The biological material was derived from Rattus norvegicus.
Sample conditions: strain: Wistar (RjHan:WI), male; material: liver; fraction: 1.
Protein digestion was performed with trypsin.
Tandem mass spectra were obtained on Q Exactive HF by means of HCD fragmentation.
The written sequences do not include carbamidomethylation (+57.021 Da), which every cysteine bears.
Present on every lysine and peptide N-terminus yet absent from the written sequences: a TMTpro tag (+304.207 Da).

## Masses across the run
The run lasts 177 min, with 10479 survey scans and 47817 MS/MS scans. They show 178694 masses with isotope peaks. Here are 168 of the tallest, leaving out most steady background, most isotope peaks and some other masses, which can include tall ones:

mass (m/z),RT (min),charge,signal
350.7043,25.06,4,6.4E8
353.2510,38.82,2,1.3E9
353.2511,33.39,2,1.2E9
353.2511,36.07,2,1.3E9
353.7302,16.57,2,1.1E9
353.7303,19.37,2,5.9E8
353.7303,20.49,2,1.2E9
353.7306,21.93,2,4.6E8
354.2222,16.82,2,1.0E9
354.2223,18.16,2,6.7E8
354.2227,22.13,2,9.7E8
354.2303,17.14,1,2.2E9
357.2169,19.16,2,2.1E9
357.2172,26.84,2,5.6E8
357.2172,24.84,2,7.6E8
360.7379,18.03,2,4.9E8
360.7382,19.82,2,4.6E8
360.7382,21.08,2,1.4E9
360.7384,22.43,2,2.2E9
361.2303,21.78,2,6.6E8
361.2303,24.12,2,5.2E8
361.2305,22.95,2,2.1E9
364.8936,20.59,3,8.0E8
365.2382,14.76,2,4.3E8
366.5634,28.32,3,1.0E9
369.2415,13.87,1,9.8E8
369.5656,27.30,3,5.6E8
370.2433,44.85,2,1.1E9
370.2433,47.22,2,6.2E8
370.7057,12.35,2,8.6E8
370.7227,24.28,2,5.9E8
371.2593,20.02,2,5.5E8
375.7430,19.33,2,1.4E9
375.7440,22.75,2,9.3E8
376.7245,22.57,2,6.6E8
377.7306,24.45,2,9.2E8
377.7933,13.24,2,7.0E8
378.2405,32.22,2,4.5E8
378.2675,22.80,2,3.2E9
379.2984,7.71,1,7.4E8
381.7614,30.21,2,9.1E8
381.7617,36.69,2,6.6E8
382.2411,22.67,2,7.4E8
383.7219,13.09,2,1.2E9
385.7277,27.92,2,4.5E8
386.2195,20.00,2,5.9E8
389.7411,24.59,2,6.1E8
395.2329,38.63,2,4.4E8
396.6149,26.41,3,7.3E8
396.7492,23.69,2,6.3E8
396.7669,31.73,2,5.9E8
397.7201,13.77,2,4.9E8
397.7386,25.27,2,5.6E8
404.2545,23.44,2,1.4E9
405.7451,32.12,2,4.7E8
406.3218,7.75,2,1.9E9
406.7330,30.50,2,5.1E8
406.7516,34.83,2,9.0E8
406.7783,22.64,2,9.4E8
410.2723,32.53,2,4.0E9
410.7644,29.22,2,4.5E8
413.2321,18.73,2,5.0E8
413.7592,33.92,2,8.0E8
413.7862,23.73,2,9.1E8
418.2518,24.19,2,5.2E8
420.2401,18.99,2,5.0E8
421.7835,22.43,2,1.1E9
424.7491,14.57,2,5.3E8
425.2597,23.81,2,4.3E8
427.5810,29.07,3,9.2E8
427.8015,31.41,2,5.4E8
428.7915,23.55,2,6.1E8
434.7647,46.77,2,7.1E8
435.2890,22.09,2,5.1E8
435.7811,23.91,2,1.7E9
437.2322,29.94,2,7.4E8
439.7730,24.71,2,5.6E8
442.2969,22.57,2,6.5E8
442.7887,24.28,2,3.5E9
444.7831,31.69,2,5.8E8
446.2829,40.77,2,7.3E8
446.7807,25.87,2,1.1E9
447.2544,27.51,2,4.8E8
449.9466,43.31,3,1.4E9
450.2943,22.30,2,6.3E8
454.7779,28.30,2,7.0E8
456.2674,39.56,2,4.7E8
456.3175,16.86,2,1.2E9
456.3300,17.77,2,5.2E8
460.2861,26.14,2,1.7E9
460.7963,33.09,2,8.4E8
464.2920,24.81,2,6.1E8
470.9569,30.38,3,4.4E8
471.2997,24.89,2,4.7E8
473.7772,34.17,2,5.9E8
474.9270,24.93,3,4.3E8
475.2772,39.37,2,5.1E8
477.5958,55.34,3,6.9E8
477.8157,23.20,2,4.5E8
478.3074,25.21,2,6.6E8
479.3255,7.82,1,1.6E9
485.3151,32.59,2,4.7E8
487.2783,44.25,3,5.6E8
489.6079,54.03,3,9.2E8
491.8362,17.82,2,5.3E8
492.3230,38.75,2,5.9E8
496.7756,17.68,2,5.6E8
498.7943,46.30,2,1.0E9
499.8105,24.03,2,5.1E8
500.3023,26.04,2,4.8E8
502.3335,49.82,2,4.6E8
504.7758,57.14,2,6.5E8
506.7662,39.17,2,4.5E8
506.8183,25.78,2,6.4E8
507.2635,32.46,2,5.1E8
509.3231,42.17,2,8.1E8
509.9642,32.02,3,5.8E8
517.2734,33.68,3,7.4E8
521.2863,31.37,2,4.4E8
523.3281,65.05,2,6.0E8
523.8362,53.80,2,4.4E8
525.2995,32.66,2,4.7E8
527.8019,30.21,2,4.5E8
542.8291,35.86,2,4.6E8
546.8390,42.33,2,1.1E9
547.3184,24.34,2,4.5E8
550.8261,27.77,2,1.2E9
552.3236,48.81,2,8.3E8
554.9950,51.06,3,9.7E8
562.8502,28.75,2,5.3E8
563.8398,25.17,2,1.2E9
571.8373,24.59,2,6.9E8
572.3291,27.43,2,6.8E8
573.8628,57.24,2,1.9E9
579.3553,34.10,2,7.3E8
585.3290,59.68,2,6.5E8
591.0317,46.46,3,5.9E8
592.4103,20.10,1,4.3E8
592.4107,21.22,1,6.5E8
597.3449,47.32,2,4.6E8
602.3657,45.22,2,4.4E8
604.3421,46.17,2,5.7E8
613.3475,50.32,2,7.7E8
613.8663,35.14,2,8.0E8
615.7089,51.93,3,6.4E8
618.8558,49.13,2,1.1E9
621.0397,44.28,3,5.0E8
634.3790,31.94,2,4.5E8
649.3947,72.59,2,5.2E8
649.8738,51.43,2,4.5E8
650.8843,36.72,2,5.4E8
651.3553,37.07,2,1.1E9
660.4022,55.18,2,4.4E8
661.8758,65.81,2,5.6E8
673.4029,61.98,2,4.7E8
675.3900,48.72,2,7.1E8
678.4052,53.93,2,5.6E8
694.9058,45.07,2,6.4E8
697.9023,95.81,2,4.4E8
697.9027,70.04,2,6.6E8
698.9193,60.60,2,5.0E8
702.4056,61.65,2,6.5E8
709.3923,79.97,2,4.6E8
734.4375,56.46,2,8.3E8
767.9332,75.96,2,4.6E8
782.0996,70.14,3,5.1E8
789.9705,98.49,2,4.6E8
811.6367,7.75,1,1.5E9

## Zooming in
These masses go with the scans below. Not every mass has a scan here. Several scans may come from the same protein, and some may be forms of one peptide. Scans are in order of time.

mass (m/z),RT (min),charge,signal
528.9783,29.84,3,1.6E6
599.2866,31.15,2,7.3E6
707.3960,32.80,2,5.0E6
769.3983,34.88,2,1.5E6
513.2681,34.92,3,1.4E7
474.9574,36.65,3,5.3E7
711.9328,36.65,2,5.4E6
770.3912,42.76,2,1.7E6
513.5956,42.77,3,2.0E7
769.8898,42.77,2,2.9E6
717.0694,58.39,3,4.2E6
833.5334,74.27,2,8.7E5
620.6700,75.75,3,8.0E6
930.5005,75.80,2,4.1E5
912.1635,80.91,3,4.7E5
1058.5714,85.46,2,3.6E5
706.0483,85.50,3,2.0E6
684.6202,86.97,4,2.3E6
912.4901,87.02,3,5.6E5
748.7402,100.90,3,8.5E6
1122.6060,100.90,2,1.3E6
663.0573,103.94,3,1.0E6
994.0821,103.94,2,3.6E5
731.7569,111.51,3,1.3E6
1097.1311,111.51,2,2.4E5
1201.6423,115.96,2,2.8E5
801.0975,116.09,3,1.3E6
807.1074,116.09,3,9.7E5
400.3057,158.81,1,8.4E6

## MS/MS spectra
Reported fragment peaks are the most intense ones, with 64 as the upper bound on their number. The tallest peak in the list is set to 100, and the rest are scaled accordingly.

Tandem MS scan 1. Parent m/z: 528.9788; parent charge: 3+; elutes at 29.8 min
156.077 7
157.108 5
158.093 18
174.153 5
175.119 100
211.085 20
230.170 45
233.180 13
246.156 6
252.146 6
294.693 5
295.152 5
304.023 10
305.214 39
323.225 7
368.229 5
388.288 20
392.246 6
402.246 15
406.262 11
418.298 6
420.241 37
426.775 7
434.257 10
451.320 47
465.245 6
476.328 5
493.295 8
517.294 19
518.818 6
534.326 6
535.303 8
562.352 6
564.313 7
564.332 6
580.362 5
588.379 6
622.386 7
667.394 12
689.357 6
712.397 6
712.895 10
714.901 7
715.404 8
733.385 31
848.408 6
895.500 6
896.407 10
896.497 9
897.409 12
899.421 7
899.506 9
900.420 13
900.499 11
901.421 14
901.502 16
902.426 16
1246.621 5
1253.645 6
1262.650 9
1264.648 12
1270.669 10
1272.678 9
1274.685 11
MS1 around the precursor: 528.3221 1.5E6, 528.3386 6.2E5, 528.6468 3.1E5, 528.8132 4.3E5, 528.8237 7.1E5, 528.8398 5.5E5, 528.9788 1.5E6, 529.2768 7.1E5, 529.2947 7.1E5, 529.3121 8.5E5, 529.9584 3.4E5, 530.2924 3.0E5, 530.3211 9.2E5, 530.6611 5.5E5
Assigned peaks: 175.119 y1, 402.246 y3, 733.385 y6, 848.408 y7, 426.775 b2++, 157.108 y1-H2O, 158.093 y1-NH3, 518.818 b4-H2O++, 305.214 cleaved tag
Candidate peptides: {"KDTTEQVR": "probable"}

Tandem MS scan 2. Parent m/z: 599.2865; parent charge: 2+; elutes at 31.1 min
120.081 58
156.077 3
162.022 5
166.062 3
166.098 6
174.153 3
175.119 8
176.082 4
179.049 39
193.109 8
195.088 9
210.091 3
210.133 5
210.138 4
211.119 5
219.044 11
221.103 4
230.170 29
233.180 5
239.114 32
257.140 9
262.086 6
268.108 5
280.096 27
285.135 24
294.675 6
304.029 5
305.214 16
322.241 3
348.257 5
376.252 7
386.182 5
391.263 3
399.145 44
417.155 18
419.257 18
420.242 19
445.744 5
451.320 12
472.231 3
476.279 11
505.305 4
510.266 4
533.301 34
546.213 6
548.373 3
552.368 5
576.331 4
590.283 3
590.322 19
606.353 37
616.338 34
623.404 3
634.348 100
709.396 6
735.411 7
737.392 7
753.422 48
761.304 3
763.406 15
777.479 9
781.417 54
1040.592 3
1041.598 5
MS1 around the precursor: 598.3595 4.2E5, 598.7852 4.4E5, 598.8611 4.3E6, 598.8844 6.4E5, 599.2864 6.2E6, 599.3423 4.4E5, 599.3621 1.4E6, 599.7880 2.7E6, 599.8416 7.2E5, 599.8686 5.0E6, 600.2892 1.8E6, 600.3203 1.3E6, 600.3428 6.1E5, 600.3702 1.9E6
Assigned peaks: 179.049 y1, 280.096 y2, 417.155 y3, 419.257 b1, 476.279 b2, 533.301 b3, 634.348 b4, 781.417 b5, 510.266 b7++, 262.086 y2-H2O, 399.145 y3-H2O, 546.213 y4-H2O, 761.304 y7-H2O, 616.338 b4-H2O, 763.406 b5-H2O, 391.263 a1, 505.305 a3, 606.353 a4, 753.422 a5, 590.283 prec-H2O++, 211.119 HT-CO internal, 221.103 HT-H2O internal, 239.114 HT internal, 257.140 FH-CO internal, 285.135 FH internal, 386.182 TFH internal, 120.081 imm F, 305.214 cleaved tag
Candidate peptides: {"NGGTFHTC": "secure"}

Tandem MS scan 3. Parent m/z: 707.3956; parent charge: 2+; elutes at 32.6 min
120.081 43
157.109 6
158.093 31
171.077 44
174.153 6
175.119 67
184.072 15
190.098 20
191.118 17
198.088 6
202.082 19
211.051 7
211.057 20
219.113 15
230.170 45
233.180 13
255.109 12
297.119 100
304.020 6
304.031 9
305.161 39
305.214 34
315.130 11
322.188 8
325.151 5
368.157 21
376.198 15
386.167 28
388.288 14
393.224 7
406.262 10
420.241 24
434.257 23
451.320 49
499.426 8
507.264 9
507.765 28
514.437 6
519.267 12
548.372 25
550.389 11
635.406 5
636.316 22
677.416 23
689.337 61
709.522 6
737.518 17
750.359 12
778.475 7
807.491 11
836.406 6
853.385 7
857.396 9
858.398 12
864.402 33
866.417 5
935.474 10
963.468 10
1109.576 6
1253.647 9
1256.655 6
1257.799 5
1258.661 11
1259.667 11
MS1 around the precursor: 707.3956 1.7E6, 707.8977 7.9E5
Assigned peaks: 451.320 y1, 550.389 y2, 778.475 y4, 434.257 b1, 636.316 b3, 750.359 b4, 864.402 b5, 963.468 b6, 406.262 a1, 836.406 a5, 935.474 a6, 305.214 cleaved tag
Candidate peptides: {"ESDNNVK": "probable"}

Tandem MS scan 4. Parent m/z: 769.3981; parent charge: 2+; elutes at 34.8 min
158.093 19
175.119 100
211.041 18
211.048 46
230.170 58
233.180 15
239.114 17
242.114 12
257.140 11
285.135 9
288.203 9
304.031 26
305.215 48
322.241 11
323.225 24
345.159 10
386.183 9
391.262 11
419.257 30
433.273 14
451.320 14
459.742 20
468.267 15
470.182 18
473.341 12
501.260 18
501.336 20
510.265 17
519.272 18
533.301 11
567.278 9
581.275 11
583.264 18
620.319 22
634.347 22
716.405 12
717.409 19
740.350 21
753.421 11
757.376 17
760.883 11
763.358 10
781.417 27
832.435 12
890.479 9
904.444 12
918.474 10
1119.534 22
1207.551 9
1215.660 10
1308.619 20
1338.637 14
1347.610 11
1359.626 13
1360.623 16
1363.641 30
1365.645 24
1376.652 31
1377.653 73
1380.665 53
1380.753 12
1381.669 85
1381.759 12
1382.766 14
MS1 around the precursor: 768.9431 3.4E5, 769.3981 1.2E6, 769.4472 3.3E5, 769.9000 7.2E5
Compared with scan 2, the neutral mass is about 340.22 Da heavier. The peaks in common include that scan's b1, b3, b4, b5 and b7++. Moved by the same mass: that scan's y1 to 519.272 (y4 here), y2 to 620.319 (y5 here), y3 to 757.376 (y6 here).
Assigned peaks: 175.119 y1, 288.203 y2, 519.272 y4, 620.319 y5, 757.376 y6, 904.444 y7, 1119.534 y10, 419.257 b1, 533.301 b3, 634.347 b4, 781.417 b5, 918.474 b6, 459.742 b6++, 510.265 b7++, 158.093 y1-NH3, 740.350 y6-NH3, 501.260 b7-H2O++, 581.275 b8-H2O++, 391.262 a1, 753.421 a5, 890.479 a6, 760.883 prec-NH3++, 345.159 CAL internal, 386.183 TFH internal, 470.182 HTCA internal, 305.215 cleaved tag
Candidate peptides: {"NGGTFHTCALR": "secure"}

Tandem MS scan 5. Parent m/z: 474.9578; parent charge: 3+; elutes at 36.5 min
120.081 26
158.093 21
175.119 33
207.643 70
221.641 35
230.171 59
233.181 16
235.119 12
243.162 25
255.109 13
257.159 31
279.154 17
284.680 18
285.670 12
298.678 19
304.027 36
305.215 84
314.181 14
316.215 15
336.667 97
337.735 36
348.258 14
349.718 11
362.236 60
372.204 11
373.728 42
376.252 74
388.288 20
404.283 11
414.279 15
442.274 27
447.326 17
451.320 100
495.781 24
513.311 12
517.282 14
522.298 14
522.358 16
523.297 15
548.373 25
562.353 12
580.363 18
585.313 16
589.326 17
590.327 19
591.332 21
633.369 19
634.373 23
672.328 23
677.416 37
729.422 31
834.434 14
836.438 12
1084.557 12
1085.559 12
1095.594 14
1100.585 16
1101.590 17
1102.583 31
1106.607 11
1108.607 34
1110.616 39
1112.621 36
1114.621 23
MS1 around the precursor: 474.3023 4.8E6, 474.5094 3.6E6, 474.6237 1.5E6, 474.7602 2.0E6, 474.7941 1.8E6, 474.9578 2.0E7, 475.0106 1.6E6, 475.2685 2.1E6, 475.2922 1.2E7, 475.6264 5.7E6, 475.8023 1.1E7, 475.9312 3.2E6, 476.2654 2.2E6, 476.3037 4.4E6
Assigned peaks: 451.320 y1, 580.363 y2, 677.416 y3, 362.236 b1, 316.215 b3++, 373.728 b4++, 562.353 y2-H2O, 729.422 b4-NH3, 447.326 a2, 305.215 cleaved tag
Candidate peptides: {"GLRDPEK": "secure"}

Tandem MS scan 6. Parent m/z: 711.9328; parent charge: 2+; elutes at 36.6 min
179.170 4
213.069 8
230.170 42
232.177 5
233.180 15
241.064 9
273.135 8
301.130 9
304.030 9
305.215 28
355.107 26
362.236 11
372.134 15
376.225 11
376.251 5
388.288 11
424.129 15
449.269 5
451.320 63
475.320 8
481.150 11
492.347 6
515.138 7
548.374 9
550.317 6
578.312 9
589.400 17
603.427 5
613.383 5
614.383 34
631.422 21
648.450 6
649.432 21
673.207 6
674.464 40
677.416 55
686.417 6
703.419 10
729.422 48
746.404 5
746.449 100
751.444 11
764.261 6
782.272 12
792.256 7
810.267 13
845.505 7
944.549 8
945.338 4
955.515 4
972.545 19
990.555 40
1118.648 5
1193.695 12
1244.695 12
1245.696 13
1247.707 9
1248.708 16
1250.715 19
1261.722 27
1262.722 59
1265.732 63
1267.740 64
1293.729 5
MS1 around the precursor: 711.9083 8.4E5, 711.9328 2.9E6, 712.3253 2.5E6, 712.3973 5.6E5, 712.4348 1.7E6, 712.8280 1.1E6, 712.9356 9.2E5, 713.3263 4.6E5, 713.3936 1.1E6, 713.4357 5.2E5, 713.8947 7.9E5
Same neutral mass as scan 5, at another charge and at about the same time. Shared peaks include scan 5's b1, y1 and y3.
Assigned peaks: 451.320 y1, 677.416 y3, 362.236 b1, 475.320 b2, 631.422 b3, 746.449 b4, 972.545 b6, 729.422 b4-NH3, 955.515 b6-NH3, 603.427 a3, 944.549 a6, 703.419 prec-NH3++, 305.215 cleaved tag
Candidate peptides: {"GLRDPEK": "probable"}

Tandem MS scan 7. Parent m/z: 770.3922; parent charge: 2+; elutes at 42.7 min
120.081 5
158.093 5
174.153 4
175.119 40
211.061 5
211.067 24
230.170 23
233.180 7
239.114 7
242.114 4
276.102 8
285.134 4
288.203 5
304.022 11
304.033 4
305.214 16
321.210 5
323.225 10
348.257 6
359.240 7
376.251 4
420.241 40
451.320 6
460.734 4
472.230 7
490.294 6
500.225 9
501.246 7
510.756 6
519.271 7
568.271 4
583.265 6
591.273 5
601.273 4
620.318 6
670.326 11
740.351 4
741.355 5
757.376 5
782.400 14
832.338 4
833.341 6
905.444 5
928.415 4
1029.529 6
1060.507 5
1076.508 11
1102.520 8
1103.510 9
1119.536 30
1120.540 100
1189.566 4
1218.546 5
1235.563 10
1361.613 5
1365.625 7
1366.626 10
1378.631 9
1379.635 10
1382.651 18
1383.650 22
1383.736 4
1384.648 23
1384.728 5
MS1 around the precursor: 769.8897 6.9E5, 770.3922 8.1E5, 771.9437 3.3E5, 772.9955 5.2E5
Assigned peaks: 175.119 y1, 288.203 y2, 359.240 y3, 519.271 y4, 620.318 y5, 757.376 y6, 1119.536 y10, 420.241 b1, 782.400 b5, 510.756 b7++, 158.093 y1-NH3, 740.351 y6-NH3, 120.081 imm F, 305.214 cleaved tag, 741.355 y6-NH3 13C, 1120.540 y10 13C
Candidate peptides: {"N[+0.9840]GGTFHTCALR at M+1": "probable"}

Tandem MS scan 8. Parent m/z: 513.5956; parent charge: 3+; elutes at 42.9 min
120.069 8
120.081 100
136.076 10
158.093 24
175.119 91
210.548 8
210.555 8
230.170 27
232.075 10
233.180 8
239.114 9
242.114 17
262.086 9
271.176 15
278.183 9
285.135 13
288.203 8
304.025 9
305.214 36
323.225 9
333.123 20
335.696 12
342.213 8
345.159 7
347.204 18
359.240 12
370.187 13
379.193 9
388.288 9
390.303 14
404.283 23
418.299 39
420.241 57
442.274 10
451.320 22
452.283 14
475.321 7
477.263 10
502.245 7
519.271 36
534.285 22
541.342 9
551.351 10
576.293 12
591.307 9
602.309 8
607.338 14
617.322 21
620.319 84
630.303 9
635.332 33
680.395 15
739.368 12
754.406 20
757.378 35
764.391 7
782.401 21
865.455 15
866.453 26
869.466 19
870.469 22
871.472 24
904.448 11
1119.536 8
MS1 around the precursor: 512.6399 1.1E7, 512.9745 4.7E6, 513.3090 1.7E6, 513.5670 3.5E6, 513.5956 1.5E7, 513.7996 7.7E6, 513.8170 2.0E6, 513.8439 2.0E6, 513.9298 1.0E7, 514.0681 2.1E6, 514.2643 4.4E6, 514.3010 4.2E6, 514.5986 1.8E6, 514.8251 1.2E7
Compared with scan 4, the neutral mass is about 0.98 Da heavier. The peaks in common include that scan's y1, y2, y4, y5, y6, y7 and y10. Shifted by that mass: that scan's b1 to 420.241, b3 to 534.285, b4 to 635.332, b5 to 782.401.
Assigned peaks: 175.119 y1, 288.203 y2, 359.240 y3, 519.271 y4, 620.319 y5, 757.378 y6, 379.193 y6++, 904.448 y7, 1119.536 y10, 420.241 b1, 477.263 b2, 534.285 b3, 635.332 b4, 782.401 b5, 158.093 y1-NH3, 271.176 y2-NH3, 342.213 y3-NH3, 502.245 y4-NH3, 602.309 y5-H2O, 739.368 y6-H2O, 370.187 y6-H2O++, 617.322 b4-H2O, 764.391 b5-H2O, 607.338 a4, 754.406 a5, 232.075 CA internal, 239.114 HT internal, 262.086 TC internal, 285.135 FH internal, 333.123 TCA internal, 345.159 CAL internal, 120.081 imm F, 305.214 cleaved tag
Candidate peptides: {"N[+0.9840]GGTFHTCALR": "secure"}

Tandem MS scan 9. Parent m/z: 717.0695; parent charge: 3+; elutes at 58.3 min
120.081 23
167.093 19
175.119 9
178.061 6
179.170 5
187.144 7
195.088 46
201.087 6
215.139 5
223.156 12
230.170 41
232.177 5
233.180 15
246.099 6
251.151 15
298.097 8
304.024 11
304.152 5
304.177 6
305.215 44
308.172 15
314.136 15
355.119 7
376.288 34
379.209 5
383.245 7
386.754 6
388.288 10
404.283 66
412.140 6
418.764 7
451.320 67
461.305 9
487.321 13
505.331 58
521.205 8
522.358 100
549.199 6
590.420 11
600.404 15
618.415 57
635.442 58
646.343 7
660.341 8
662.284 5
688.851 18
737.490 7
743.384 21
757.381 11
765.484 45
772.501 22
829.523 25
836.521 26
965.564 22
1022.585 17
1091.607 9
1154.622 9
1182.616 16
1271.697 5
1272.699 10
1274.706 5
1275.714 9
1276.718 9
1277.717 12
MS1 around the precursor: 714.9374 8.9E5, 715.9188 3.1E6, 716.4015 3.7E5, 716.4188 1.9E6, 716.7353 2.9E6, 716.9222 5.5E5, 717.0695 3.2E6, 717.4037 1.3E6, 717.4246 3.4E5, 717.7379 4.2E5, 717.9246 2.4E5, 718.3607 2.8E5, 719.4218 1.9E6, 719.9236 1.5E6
Assigned peaks: none made
Candidate peptides: not identified

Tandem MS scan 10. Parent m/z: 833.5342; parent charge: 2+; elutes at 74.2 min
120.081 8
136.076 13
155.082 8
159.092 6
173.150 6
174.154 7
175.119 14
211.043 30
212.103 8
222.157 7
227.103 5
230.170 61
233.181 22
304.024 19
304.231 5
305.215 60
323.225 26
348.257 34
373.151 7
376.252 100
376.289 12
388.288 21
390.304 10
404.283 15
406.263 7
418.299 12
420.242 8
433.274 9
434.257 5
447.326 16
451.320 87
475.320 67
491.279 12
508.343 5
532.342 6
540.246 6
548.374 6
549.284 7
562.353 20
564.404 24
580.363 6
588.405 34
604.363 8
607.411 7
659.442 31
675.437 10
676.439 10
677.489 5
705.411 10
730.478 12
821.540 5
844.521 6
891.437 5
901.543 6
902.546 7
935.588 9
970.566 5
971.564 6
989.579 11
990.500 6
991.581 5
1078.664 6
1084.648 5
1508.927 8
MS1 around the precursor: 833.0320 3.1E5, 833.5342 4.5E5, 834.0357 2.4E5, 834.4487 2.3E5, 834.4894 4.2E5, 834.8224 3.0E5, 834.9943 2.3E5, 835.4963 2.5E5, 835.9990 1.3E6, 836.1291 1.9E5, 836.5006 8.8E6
Assigned peaks: 451.320 y1, 564.404 y2, 677.489 y3, 821.540 y5, 935.588 y6, 376.252 b1, 475.320 b2, 588.405 b3, 659.442 b4, 730.478 b5, 844.521 b6, 901.543 b7, 970.566 b8-H2O, 348.257 a1, 447.326 a2, 305.215 cleaved tag, 902.546 b7 13C, 971.564 b8-H2O 13C
Candidate peptides: {"AVLAANGSILK at M+1": "secure"}

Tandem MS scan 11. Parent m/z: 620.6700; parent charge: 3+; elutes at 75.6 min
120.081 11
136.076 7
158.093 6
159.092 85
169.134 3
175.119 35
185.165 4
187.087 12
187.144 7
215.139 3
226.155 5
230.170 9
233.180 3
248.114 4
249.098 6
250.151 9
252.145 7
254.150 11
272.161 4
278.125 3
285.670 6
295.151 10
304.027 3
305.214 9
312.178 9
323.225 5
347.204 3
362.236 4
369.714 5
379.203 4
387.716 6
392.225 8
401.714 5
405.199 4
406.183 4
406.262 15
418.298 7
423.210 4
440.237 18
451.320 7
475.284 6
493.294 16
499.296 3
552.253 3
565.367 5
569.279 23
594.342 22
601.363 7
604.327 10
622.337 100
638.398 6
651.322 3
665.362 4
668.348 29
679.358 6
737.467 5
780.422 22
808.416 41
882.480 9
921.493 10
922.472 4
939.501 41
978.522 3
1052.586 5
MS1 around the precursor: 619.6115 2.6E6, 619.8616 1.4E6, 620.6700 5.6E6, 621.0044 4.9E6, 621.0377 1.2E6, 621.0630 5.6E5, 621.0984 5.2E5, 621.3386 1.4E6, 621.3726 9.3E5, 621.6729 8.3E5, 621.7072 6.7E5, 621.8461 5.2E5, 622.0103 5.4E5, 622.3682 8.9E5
Assigned peaks: 175.119 y1, 312.178 y2, 440.237 y3, 569.279 y4, 668.348 y5, 882.480 y7, 939.501 y8, 1052.586 y9, 406.262 b1, 493.294 b2, 622.337 b3, 808.416 b4, 921.493 b5, 978.522 b6, 158.093 y1-NH3, 295.151 y2-NH3, 423.210 y3-NH3, 552.253 y4-NH3, 651.322 y5-NH3, 922.472 y8-NH3, 475.284 b2-H2O, 604.327 b3-H2O, 594.342 a3, 780.422 a4, 187.144 TL-CO internal, 215.139 TL internal, 254.150 IGT-H2O internal, 272.161 IGT internal, 159.092 imm W, 305.214 cleaved tag
Candidate peptides: {"TSEWIGTLVEQHR": "secure"}

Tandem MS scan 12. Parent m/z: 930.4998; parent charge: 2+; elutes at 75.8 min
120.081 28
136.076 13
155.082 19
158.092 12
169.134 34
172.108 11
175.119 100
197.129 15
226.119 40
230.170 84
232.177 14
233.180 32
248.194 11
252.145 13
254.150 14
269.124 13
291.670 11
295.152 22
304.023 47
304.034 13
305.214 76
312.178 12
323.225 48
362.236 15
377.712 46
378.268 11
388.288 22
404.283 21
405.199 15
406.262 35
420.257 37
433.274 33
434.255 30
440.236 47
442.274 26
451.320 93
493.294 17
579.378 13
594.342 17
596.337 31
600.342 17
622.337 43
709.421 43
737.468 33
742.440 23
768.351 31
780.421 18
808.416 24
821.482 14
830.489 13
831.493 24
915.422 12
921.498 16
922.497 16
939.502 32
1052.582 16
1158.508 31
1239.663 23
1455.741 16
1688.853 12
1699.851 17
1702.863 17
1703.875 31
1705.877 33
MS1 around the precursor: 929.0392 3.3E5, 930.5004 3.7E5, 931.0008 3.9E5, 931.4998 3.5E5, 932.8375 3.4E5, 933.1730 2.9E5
The same neutral mass as scan 11, at another charge and at about the same time. The peaks in common include scan 11's b3, b4, b5, y1, y2, y3, y8 and y9.
Assigned peaks: 175.119 y1, 312.178 y2, 440.236 y3, 939.502 y8, 1052.582 y9, 406.262 b1, 493.294 b2, 622.337 b3, 808.416 b4, 921.498 b5, 158.092 y1-NH3, 295.152 y2-NH3, 378.268 a1, 594.342 a3, 780.421 a4, 305.214 cleaved tag, 922.497 b5 13C
Candidate peptides: {"TSEWIGTLVEQHR": "secure"}

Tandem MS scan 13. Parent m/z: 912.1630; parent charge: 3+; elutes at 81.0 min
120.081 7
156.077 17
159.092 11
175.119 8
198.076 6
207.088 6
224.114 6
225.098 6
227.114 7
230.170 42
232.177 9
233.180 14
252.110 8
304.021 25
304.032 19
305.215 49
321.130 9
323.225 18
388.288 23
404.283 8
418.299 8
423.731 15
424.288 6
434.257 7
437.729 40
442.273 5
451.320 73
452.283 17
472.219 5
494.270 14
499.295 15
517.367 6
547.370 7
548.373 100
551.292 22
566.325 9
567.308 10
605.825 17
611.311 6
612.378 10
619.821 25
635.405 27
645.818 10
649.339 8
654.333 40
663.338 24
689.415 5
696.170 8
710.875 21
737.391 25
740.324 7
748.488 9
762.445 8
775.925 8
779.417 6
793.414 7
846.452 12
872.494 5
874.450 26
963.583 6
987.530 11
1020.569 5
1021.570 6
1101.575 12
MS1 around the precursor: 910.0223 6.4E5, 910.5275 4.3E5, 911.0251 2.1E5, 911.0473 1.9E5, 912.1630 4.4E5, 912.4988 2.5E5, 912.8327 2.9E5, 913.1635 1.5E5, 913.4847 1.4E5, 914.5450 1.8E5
Assigned peaks: 451.320 y1, 548.373 y2, 635.405 y3, 748.488 y4, 963.583 y6, 452.283 b1, 566.325 b2, 737.391 b5, 874.450 b6, 437.729 b6++, 987.530 b7, 494.270 b7++, 1101.575 b8, 551.292 b8++, 619.821 b9++, 663.338 b10++, 793.414 b12++, 611.311 b9-NH3++, 654.333 b10-H2O++, 710.875 b11-H2O++, 424.288 a1, 846.452 a6, 207.088 HS-H2O internal, 224.114 NH-CO internal, 225.098 HS internal, 252.110 NH internal, 120.081 imm F, 159.092 imm W, 305.215 cleaved tag
Candidate peptides: {"FNGGGHINHSIFWTNLSPK": "secure"}

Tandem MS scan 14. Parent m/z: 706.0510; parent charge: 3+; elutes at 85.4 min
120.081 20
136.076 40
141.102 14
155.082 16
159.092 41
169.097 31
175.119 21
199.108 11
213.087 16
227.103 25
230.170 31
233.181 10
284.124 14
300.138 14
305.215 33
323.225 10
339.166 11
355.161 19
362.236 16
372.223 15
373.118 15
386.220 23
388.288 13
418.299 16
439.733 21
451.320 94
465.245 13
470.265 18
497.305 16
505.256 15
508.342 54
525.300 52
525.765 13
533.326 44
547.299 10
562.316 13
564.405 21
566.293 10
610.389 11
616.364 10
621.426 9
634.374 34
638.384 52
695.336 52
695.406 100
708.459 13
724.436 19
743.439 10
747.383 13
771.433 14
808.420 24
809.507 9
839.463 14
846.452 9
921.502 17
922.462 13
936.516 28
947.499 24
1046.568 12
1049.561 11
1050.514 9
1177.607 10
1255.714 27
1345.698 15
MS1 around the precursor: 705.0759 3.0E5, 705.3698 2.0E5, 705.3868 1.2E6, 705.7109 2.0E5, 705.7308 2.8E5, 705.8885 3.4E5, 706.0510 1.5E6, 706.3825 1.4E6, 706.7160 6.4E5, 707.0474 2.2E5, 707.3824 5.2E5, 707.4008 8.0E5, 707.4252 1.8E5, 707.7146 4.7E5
Assigned peaks: 175.119 y1, 505.256 y5, 747.383 y7, 846.452 y8, 947.499 y9, 1046.568 y10, 1177.607 y11, 1345.698 y13, 418.299 b1, 533.326 b2, 634.374 b3, 771.433 b4, 386.220 b4++, 470.265 b6++, 465.245 y9-H2O++, 616.364 b3-H2O, 743.439 a4, 300.138 PAM internal, 305.215 cleaved tag
Candidate peptides: {"LDTHPAMVTVLEMGAAR": "probable"}
Probably co-isolated: CTELNQAWTSLGK, charge 3, m/z 706.05; its peaks: 451.320 y1, 508.342 y2, 566.293 b2, 621.426 y3, 695.336 b3, 708.459 y4, 808.420 b4, 809.507 y5, 922.462 b5

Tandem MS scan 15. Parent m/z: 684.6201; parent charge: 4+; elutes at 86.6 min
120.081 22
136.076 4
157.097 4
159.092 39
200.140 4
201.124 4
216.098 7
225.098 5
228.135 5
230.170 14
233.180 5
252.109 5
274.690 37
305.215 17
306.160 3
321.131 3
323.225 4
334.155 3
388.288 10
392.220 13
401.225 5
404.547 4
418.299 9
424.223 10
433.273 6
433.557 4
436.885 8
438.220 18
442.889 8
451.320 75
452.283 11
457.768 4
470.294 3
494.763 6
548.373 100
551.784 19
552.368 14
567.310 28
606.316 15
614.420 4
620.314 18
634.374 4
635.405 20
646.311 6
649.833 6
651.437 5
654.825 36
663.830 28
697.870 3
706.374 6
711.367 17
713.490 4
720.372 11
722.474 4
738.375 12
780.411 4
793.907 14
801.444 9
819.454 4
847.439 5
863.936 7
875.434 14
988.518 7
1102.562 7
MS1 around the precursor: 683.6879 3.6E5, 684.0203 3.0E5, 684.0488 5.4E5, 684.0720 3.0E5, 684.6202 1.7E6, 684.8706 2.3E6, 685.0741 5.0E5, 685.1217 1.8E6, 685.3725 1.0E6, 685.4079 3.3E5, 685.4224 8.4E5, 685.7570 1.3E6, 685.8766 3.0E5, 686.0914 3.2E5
Relative to scan 13, this peptide measures about 0.98 Da heavier. Recurring here: scan 13's b1, y1, y2 and y3. Moved by the same mass, divided by the ion's charge: scan 13's b2 to 567.310, b5 to 738.375, b6 to 875.434, b6++ to 438.220, b7 to 988.518.
Assigned peaks: 451.320 y1, 548.373 y2, 274.690 y2++, 635.405 y3, 452.283 b1, 567.310 b2, 738.375 b5, 875.434 b6, 438.220 b6++, 988.518 b7, 494.763 b7++, 1102.562 b8, 551.784 b8++, 620.314 b9++, 663.830 b10++, 442.889 b10+++, 720.372 b11++, 793.907 b12++, 606.316 b3-H2O, 654.825 b10-H2O++, 711.367 b11-H2O++, 847.439 a6, 200.140 IN-CO internal, 201.124 SI internal, 216.098 TN internal, 225.098 HS internal, 228.135 IN internal, 252.109 NH internal, 306.160 FW-CO internal, 334.155 FW internal, 120.081 imm F, 159.092 imm W, 305.215 cleaved tag
Candidate peptides: {"FN[+0.9840]GGGHINHSIFWTNLSPK": "secure"}

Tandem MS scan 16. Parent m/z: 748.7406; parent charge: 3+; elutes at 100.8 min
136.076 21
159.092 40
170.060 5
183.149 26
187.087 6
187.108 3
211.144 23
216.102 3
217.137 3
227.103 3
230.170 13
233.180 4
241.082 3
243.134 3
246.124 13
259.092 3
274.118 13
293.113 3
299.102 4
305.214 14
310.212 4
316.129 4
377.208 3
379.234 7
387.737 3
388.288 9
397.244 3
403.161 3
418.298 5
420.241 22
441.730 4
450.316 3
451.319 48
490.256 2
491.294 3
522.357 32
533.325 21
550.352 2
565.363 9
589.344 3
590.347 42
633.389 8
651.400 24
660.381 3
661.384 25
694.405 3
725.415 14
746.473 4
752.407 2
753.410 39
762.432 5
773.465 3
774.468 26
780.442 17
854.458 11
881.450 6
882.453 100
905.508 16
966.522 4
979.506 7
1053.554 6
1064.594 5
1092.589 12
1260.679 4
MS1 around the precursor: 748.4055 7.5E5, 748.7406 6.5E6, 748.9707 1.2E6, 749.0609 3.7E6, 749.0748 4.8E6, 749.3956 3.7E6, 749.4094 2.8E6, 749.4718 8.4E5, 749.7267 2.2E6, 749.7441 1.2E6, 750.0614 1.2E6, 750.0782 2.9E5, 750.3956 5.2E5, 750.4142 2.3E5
Assigned peaks: 451.319 y1, 522.357 y2, 651.400 y3, 780.442 y4, 966.522 y5, 1053.554 y6, 420.241 b1, 533.325 b2, 590.347 b3, 753.410 b4, 882.453 b5, 979.506 b6, 1092.589 b7, 633.389 y3-H2O, 762.432 y4-H2O, 1260.679 b9-H2O, 725.415 a4, 854.458 a5, 1064.594 a7, 183.149 PL-CO internal, 187.108 VS internal, 211.144 PL internal, 227.103 EP internal, 241.082 EE-H2O internal, 246.124 SW-CO internal, 259.092 EE internal, 274.118 SW internal, 293.113 YE internal, 310.212 PLV internal, 316.129 WE internal, 397.244 PLVS internal, 403.161 SWE internal, 136.076 imm Y, 159.092 imm W, 305.214 cleaved tag
Candidate peptides: {"DLGYEPLVSWEEAK": "secure"}
Probably co-isolated: IDQLMIEMDGTENK, charge 3, m/z 749.06; its peaks: 565.363 y2, 661.384 b3, 694.405 y3, 774.468 b4, 905.508 b5

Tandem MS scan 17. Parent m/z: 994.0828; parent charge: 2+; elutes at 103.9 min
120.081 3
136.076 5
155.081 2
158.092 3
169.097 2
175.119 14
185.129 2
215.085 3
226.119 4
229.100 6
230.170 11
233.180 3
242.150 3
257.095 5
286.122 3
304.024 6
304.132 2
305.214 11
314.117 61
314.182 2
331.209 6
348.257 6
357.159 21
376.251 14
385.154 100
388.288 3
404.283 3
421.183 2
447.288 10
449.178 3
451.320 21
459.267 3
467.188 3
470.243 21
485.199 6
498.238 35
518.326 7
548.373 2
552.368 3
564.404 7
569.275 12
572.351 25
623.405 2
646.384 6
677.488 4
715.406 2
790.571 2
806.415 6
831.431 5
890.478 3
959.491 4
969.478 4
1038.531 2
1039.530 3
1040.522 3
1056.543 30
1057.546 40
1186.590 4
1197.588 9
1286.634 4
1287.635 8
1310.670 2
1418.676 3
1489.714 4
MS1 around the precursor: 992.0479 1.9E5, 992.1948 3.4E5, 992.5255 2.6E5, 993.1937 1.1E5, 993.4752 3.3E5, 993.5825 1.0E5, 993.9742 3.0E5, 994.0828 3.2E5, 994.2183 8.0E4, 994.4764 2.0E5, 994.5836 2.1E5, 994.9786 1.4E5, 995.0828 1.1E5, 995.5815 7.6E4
Assigned peaks: 451.320 y1, 564.404 y2, 677.488 y3, 790.571 y4, 376.251 b1, 447.288 b2, 518.326 b3, 646.384 b4, 806.415 b5, 969.478 b6, 1197.588 b8, 1310.670 b9, 348.257 a1, 136.076 imm Y, 305.214 cleaved tag
Candidate peptides: {"AAAQCYIDLIIK": "secure"}

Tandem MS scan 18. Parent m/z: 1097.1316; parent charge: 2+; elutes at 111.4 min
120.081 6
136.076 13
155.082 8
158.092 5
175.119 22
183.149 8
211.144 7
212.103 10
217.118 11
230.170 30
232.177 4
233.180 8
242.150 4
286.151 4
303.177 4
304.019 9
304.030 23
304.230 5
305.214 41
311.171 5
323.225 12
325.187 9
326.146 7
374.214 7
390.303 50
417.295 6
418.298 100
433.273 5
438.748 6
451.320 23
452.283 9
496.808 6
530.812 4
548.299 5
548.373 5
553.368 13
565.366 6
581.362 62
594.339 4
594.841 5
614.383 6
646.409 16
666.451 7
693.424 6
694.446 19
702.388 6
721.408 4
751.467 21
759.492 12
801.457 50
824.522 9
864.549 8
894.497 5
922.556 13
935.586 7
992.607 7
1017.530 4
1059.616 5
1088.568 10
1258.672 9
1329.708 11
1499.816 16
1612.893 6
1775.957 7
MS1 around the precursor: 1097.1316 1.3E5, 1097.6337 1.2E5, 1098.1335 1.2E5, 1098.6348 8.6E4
Assigned peaks: 175.119 y1, 303.177 y2, 374.214 y3, 702.388 y6, 801.457 y7, 1017.530 y9, 1088.568 y10, 1258.672 y12, 1329.708 y13, 1499.816 y15, 1612.893 y16, 1775.957 y17, 418.298 b1, 581.362 b2, 694.446 b3, 751.467 b4, 864.549 b5, 935.586 b6, 992.607 b7, 158.092 y1-NH3, 286.151 y2-NH3, 390.303 a1, 553.368 a2, 666.451 a3, 242.150 GLA internal, 136.076 imm Y, 305.214 cleaved tag
Candidate peptides: {"LYIGLAGLATDVQTVAQR": "secure"}

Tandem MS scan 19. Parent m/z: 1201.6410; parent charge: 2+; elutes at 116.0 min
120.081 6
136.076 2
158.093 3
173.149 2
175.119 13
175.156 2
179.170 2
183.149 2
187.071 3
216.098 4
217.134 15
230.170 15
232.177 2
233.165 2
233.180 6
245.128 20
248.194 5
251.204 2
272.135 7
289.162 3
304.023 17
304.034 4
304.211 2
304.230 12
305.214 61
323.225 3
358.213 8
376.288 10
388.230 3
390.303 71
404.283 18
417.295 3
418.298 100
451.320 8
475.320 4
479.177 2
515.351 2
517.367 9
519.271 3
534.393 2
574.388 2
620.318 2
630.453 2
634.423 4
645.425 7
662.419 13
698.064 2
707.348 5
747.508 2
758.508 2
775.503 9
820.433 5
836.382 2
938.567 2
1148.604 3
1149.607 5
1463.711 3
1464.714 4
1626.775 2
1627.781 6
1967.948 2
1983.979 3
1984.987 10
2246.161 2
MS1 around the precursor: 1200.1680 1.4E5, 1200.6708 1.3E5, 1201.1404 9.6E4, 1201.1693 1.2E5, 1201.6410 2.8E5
Assigned peaks: 175.119 y1, 289.162 y2, 388.230 y3, 519.271 y4, 620.318 y5, 707.348 y6, 820.433 y7, 1148.604 y10, 1463.711 y13, 1626.775 y14, 1983.979 y17, 418.298 b1, 515.351 b2, 662.419 b3, 775.503 b4, 938.567 b5, 158.093 y1-NH3, 272.135 y2-NH3, 390.303 a1, 634.423 a3, 747.508 a4, 187.071 GE internal, 216.098 SQ internal, 217.134 PF-CO internal, 245.128 PF internal, 358.213 PFI internal, 479.177 YGEE internal, 120.081 imm F, 136.076 imm Y, 305.214 cleaved tag, 1149.607 y10 13C, 1464.714 y13 13C, 1627.781 y14 13C, 1984.987 y17 13C
Candidate peptides: {"LPFIYGEESQIISTMVNR at M+1": "secure"}

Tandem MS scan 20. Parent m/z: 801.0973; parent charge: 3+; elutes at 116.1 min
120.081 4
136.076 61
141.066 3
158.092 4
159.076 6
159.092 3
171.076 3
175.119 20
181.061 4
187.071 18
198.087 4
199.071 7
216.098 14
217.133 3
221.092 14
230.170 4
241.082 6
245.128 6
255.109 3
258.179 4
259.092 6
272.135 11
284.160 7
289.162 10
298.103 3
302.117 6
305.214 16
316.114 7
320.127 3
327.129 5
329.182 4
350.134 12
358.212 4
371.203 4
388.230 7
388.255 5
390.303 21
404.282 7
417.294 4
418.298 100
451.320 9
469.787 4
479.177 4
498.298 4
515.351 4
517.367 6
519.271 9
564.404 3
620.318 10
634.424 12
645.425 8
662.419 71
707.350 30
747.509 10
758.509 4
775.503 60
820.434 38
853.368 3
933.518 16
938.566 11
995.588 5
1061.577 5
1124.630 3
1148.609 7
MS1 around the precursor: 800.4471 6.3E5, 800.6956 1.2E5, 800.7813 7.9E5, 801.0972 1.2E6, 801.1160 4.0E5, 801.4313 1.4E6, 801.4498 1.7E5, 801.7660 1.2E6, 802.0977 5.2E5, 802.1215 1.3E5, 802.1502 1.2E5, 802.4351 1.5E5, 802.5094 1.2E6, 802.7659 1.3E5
Assigned peaks: 175.119 y1, 289.162 y2, 388.230 y3, 519.271 y4, 620.318 y5, 707.350 y6, 820.434 y7, 933.518 y8, 1061.577 y9, 1148.609 y10, 418.298 b1, 515.351 b2, 662.419 b3, 775.503 b4, 938.566 b5, 995.588 b6, 1124.630 b7, 158.092 y1-NH3, 272.135 y2-NH3, 371.203 y3-NH3, 390.303 a1, 634.424 a3, 747.509 a4, 159.076 GE-CO internal, 187.071 GE internal, 198.087 SQ-H2O internal, 216.098 SQ internal, 217.133 PF-CO internal, 221.092 YG internal, 241.082 EE-H2O internal, 245.128 PF internal, 259.092 EE internal, 298.103 GEE-H2O internal, 302.117 STM-H2O internal, 316.114 GEE internal, 320.127 STM internal, 329.182 SQI internal, 350.134 YGE internal, 358.212 PFI internal, 479.177 YGEE internal, 120.081 imm F, 136.076 imm Y, 305.214 cleaved tag
Candidate peptides: {"LPFIYGEESQIISTMVNR": "secure"}

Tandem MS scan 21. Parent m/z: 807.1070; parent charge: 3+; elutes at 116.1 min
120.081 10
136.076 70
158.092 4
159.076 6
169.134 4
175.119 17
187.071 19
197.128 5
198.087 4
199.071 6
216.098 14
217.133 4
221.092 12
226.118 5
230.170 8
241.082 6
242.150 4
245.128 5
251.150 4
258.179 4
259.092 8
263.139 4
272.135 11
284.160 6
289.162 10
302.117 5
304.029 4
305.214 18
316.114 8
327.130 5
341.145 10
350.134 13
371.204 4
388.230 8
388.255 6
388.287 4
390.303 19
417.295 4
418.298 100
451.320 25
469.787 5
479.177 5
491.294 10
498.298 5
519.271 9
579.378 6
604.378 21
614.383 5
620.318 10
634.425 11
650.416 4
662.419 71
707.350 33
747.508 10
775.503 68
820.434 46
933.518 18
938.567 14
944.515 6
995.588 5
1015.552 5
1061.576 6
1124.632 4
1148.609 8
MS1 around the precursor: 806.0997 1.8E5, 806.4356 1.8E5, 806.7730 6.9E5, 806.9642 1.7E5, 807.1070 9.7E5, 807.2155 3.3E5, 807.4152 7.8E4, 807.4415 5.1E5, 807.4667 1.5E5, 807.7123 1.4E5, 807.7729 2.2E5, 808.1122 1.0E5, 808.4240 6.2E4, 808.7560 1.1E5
Assigned peaks: 175.119 y1, 289.162 y2, 388.230 y3, 418.298 b1, 662.419 b3, 775.503 b4, 938.567 b5, 995.588 b6, 1124.632 b7, 158.092 y1-NH3, 272.135 y2-NH3, 371.204 y3-NH3, 390.303 a1, 634.425 a3, 747.508 a4, 159.076 GE-CO internal, 187.071 GE internal, 198.087 SQ-H2O internal, 216.098 SQ internal, 217.133 PF-CO internal, 221.092 YG internal, 241.082 EE-H2O internal, 242.150 QI internal, 245.128 PF internal, 259.092 EE internal, 316.114 GEE internal, 350.134 YGE internal, 479.177 YGEE internal, 120.081 imm F, 136.076 imm Y, 305.214 cleaved tag
Candidate peptides: {"LPFIYGEESQIISTM[+15.9949]VNR at M+2": "probable"}

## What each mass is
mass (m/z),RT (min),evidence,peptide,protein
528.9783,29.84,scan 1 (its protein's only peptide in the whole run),KDTTEQVR,Atxn2 (rests on one peptide)
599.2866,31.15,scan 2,NGGTFHTC,Hsd3b5
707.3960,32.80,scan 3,ESDNNVK,Copb1
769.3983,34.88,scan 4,NGGTFHTCALR,Hsd3b5
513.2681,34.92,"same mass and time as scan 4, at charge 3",NGGTFHTCALR,Hsd3b5
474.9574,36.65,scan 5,GLRDPEK,Hsd3b5
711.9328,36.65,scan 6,GLRDPEK,Hsd3b5
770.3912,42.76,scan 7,N[+0.9840]GGTFHTCALR at M+1,Hsd3b5
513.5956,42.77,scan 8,N[+0.9840]GGTFHTCALR,Hsd3b5
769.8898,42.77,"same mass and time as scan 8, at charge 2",N[+0.9840]GGTFHTCALR,Hsd3b5
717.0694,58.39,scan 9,unlabelled,-
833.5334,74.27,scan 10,AVLAANGSILK at M+1,Hsd3b5 (or a close relative)
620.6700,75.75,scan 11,TSEWIGTLVEQHR,Hsd3b5 (or a close relative)
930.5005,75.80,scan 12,TSEWIGTLVEQHR,Hsd3b5 (or a close relative)
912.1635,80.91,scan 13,FNGGGHINHSIFWTNLSPK,Sod2
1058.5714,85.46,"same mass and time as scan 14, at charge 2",LDTHPAMVTVLEMGAAR,Trap1
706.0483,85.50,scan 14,LDTHPAMVTVLEMGAAR,Trap1
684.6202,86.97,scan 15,FN[+0.9840]GGGHINHSIFWTNLSPK,Sod2
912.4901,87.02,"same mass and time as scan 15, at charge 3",FN[+0.9840]GGGHINHSIFWTNLSPK,Sod2
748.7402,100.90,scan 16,DLGYEPLVSWEEAK,Hsd3b5 (or a close relative)
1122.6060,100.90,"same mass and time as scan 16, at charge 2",DLGYEPLVSWEEAK,Hsd3b5 (or a close relative)
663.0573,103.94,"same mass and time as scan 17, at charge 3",AAAQCYIDLIIK,Copb1
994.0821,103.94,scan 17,AAAQCYIDLIIK,Copb1
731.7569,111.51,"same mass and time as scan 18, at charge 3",LYIGLAGLATDVQTVAQR,Psmb3
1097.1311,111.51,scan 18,LYIGLAGLATDVQTVAQR,Psmb3
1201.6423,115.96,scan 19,LPFIYGEESQIISTMVNR at M+1,Hsd3b5
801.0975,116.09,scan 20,LPFIYGEESQIISTMVNR,Hsd3b5
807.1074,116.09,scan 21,LPFIYGEESQIISTM[+15.9949]VNR at M+2,Hsd3b5
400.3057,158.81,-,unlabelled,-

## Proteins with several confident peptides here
- Scans 2, 4, 5, 6, 7, 8, 10, 11, 12, 16, 19, 20 and 21: 7 peptides of NADPH-dependent 3-keto-steroid reductase Hsd3b5 (Hsd3b5, P27364). These scans cover residues 165-204, 239-245, 337-350 and 353-365 of its 373 residues. 3 of the peptides could also come from a close relative.
- Scans 3 and 17: 2 peptides of Coatomer subunit beta (Copb1, P23514). These scans cover residues 280-298 of its 953 residues.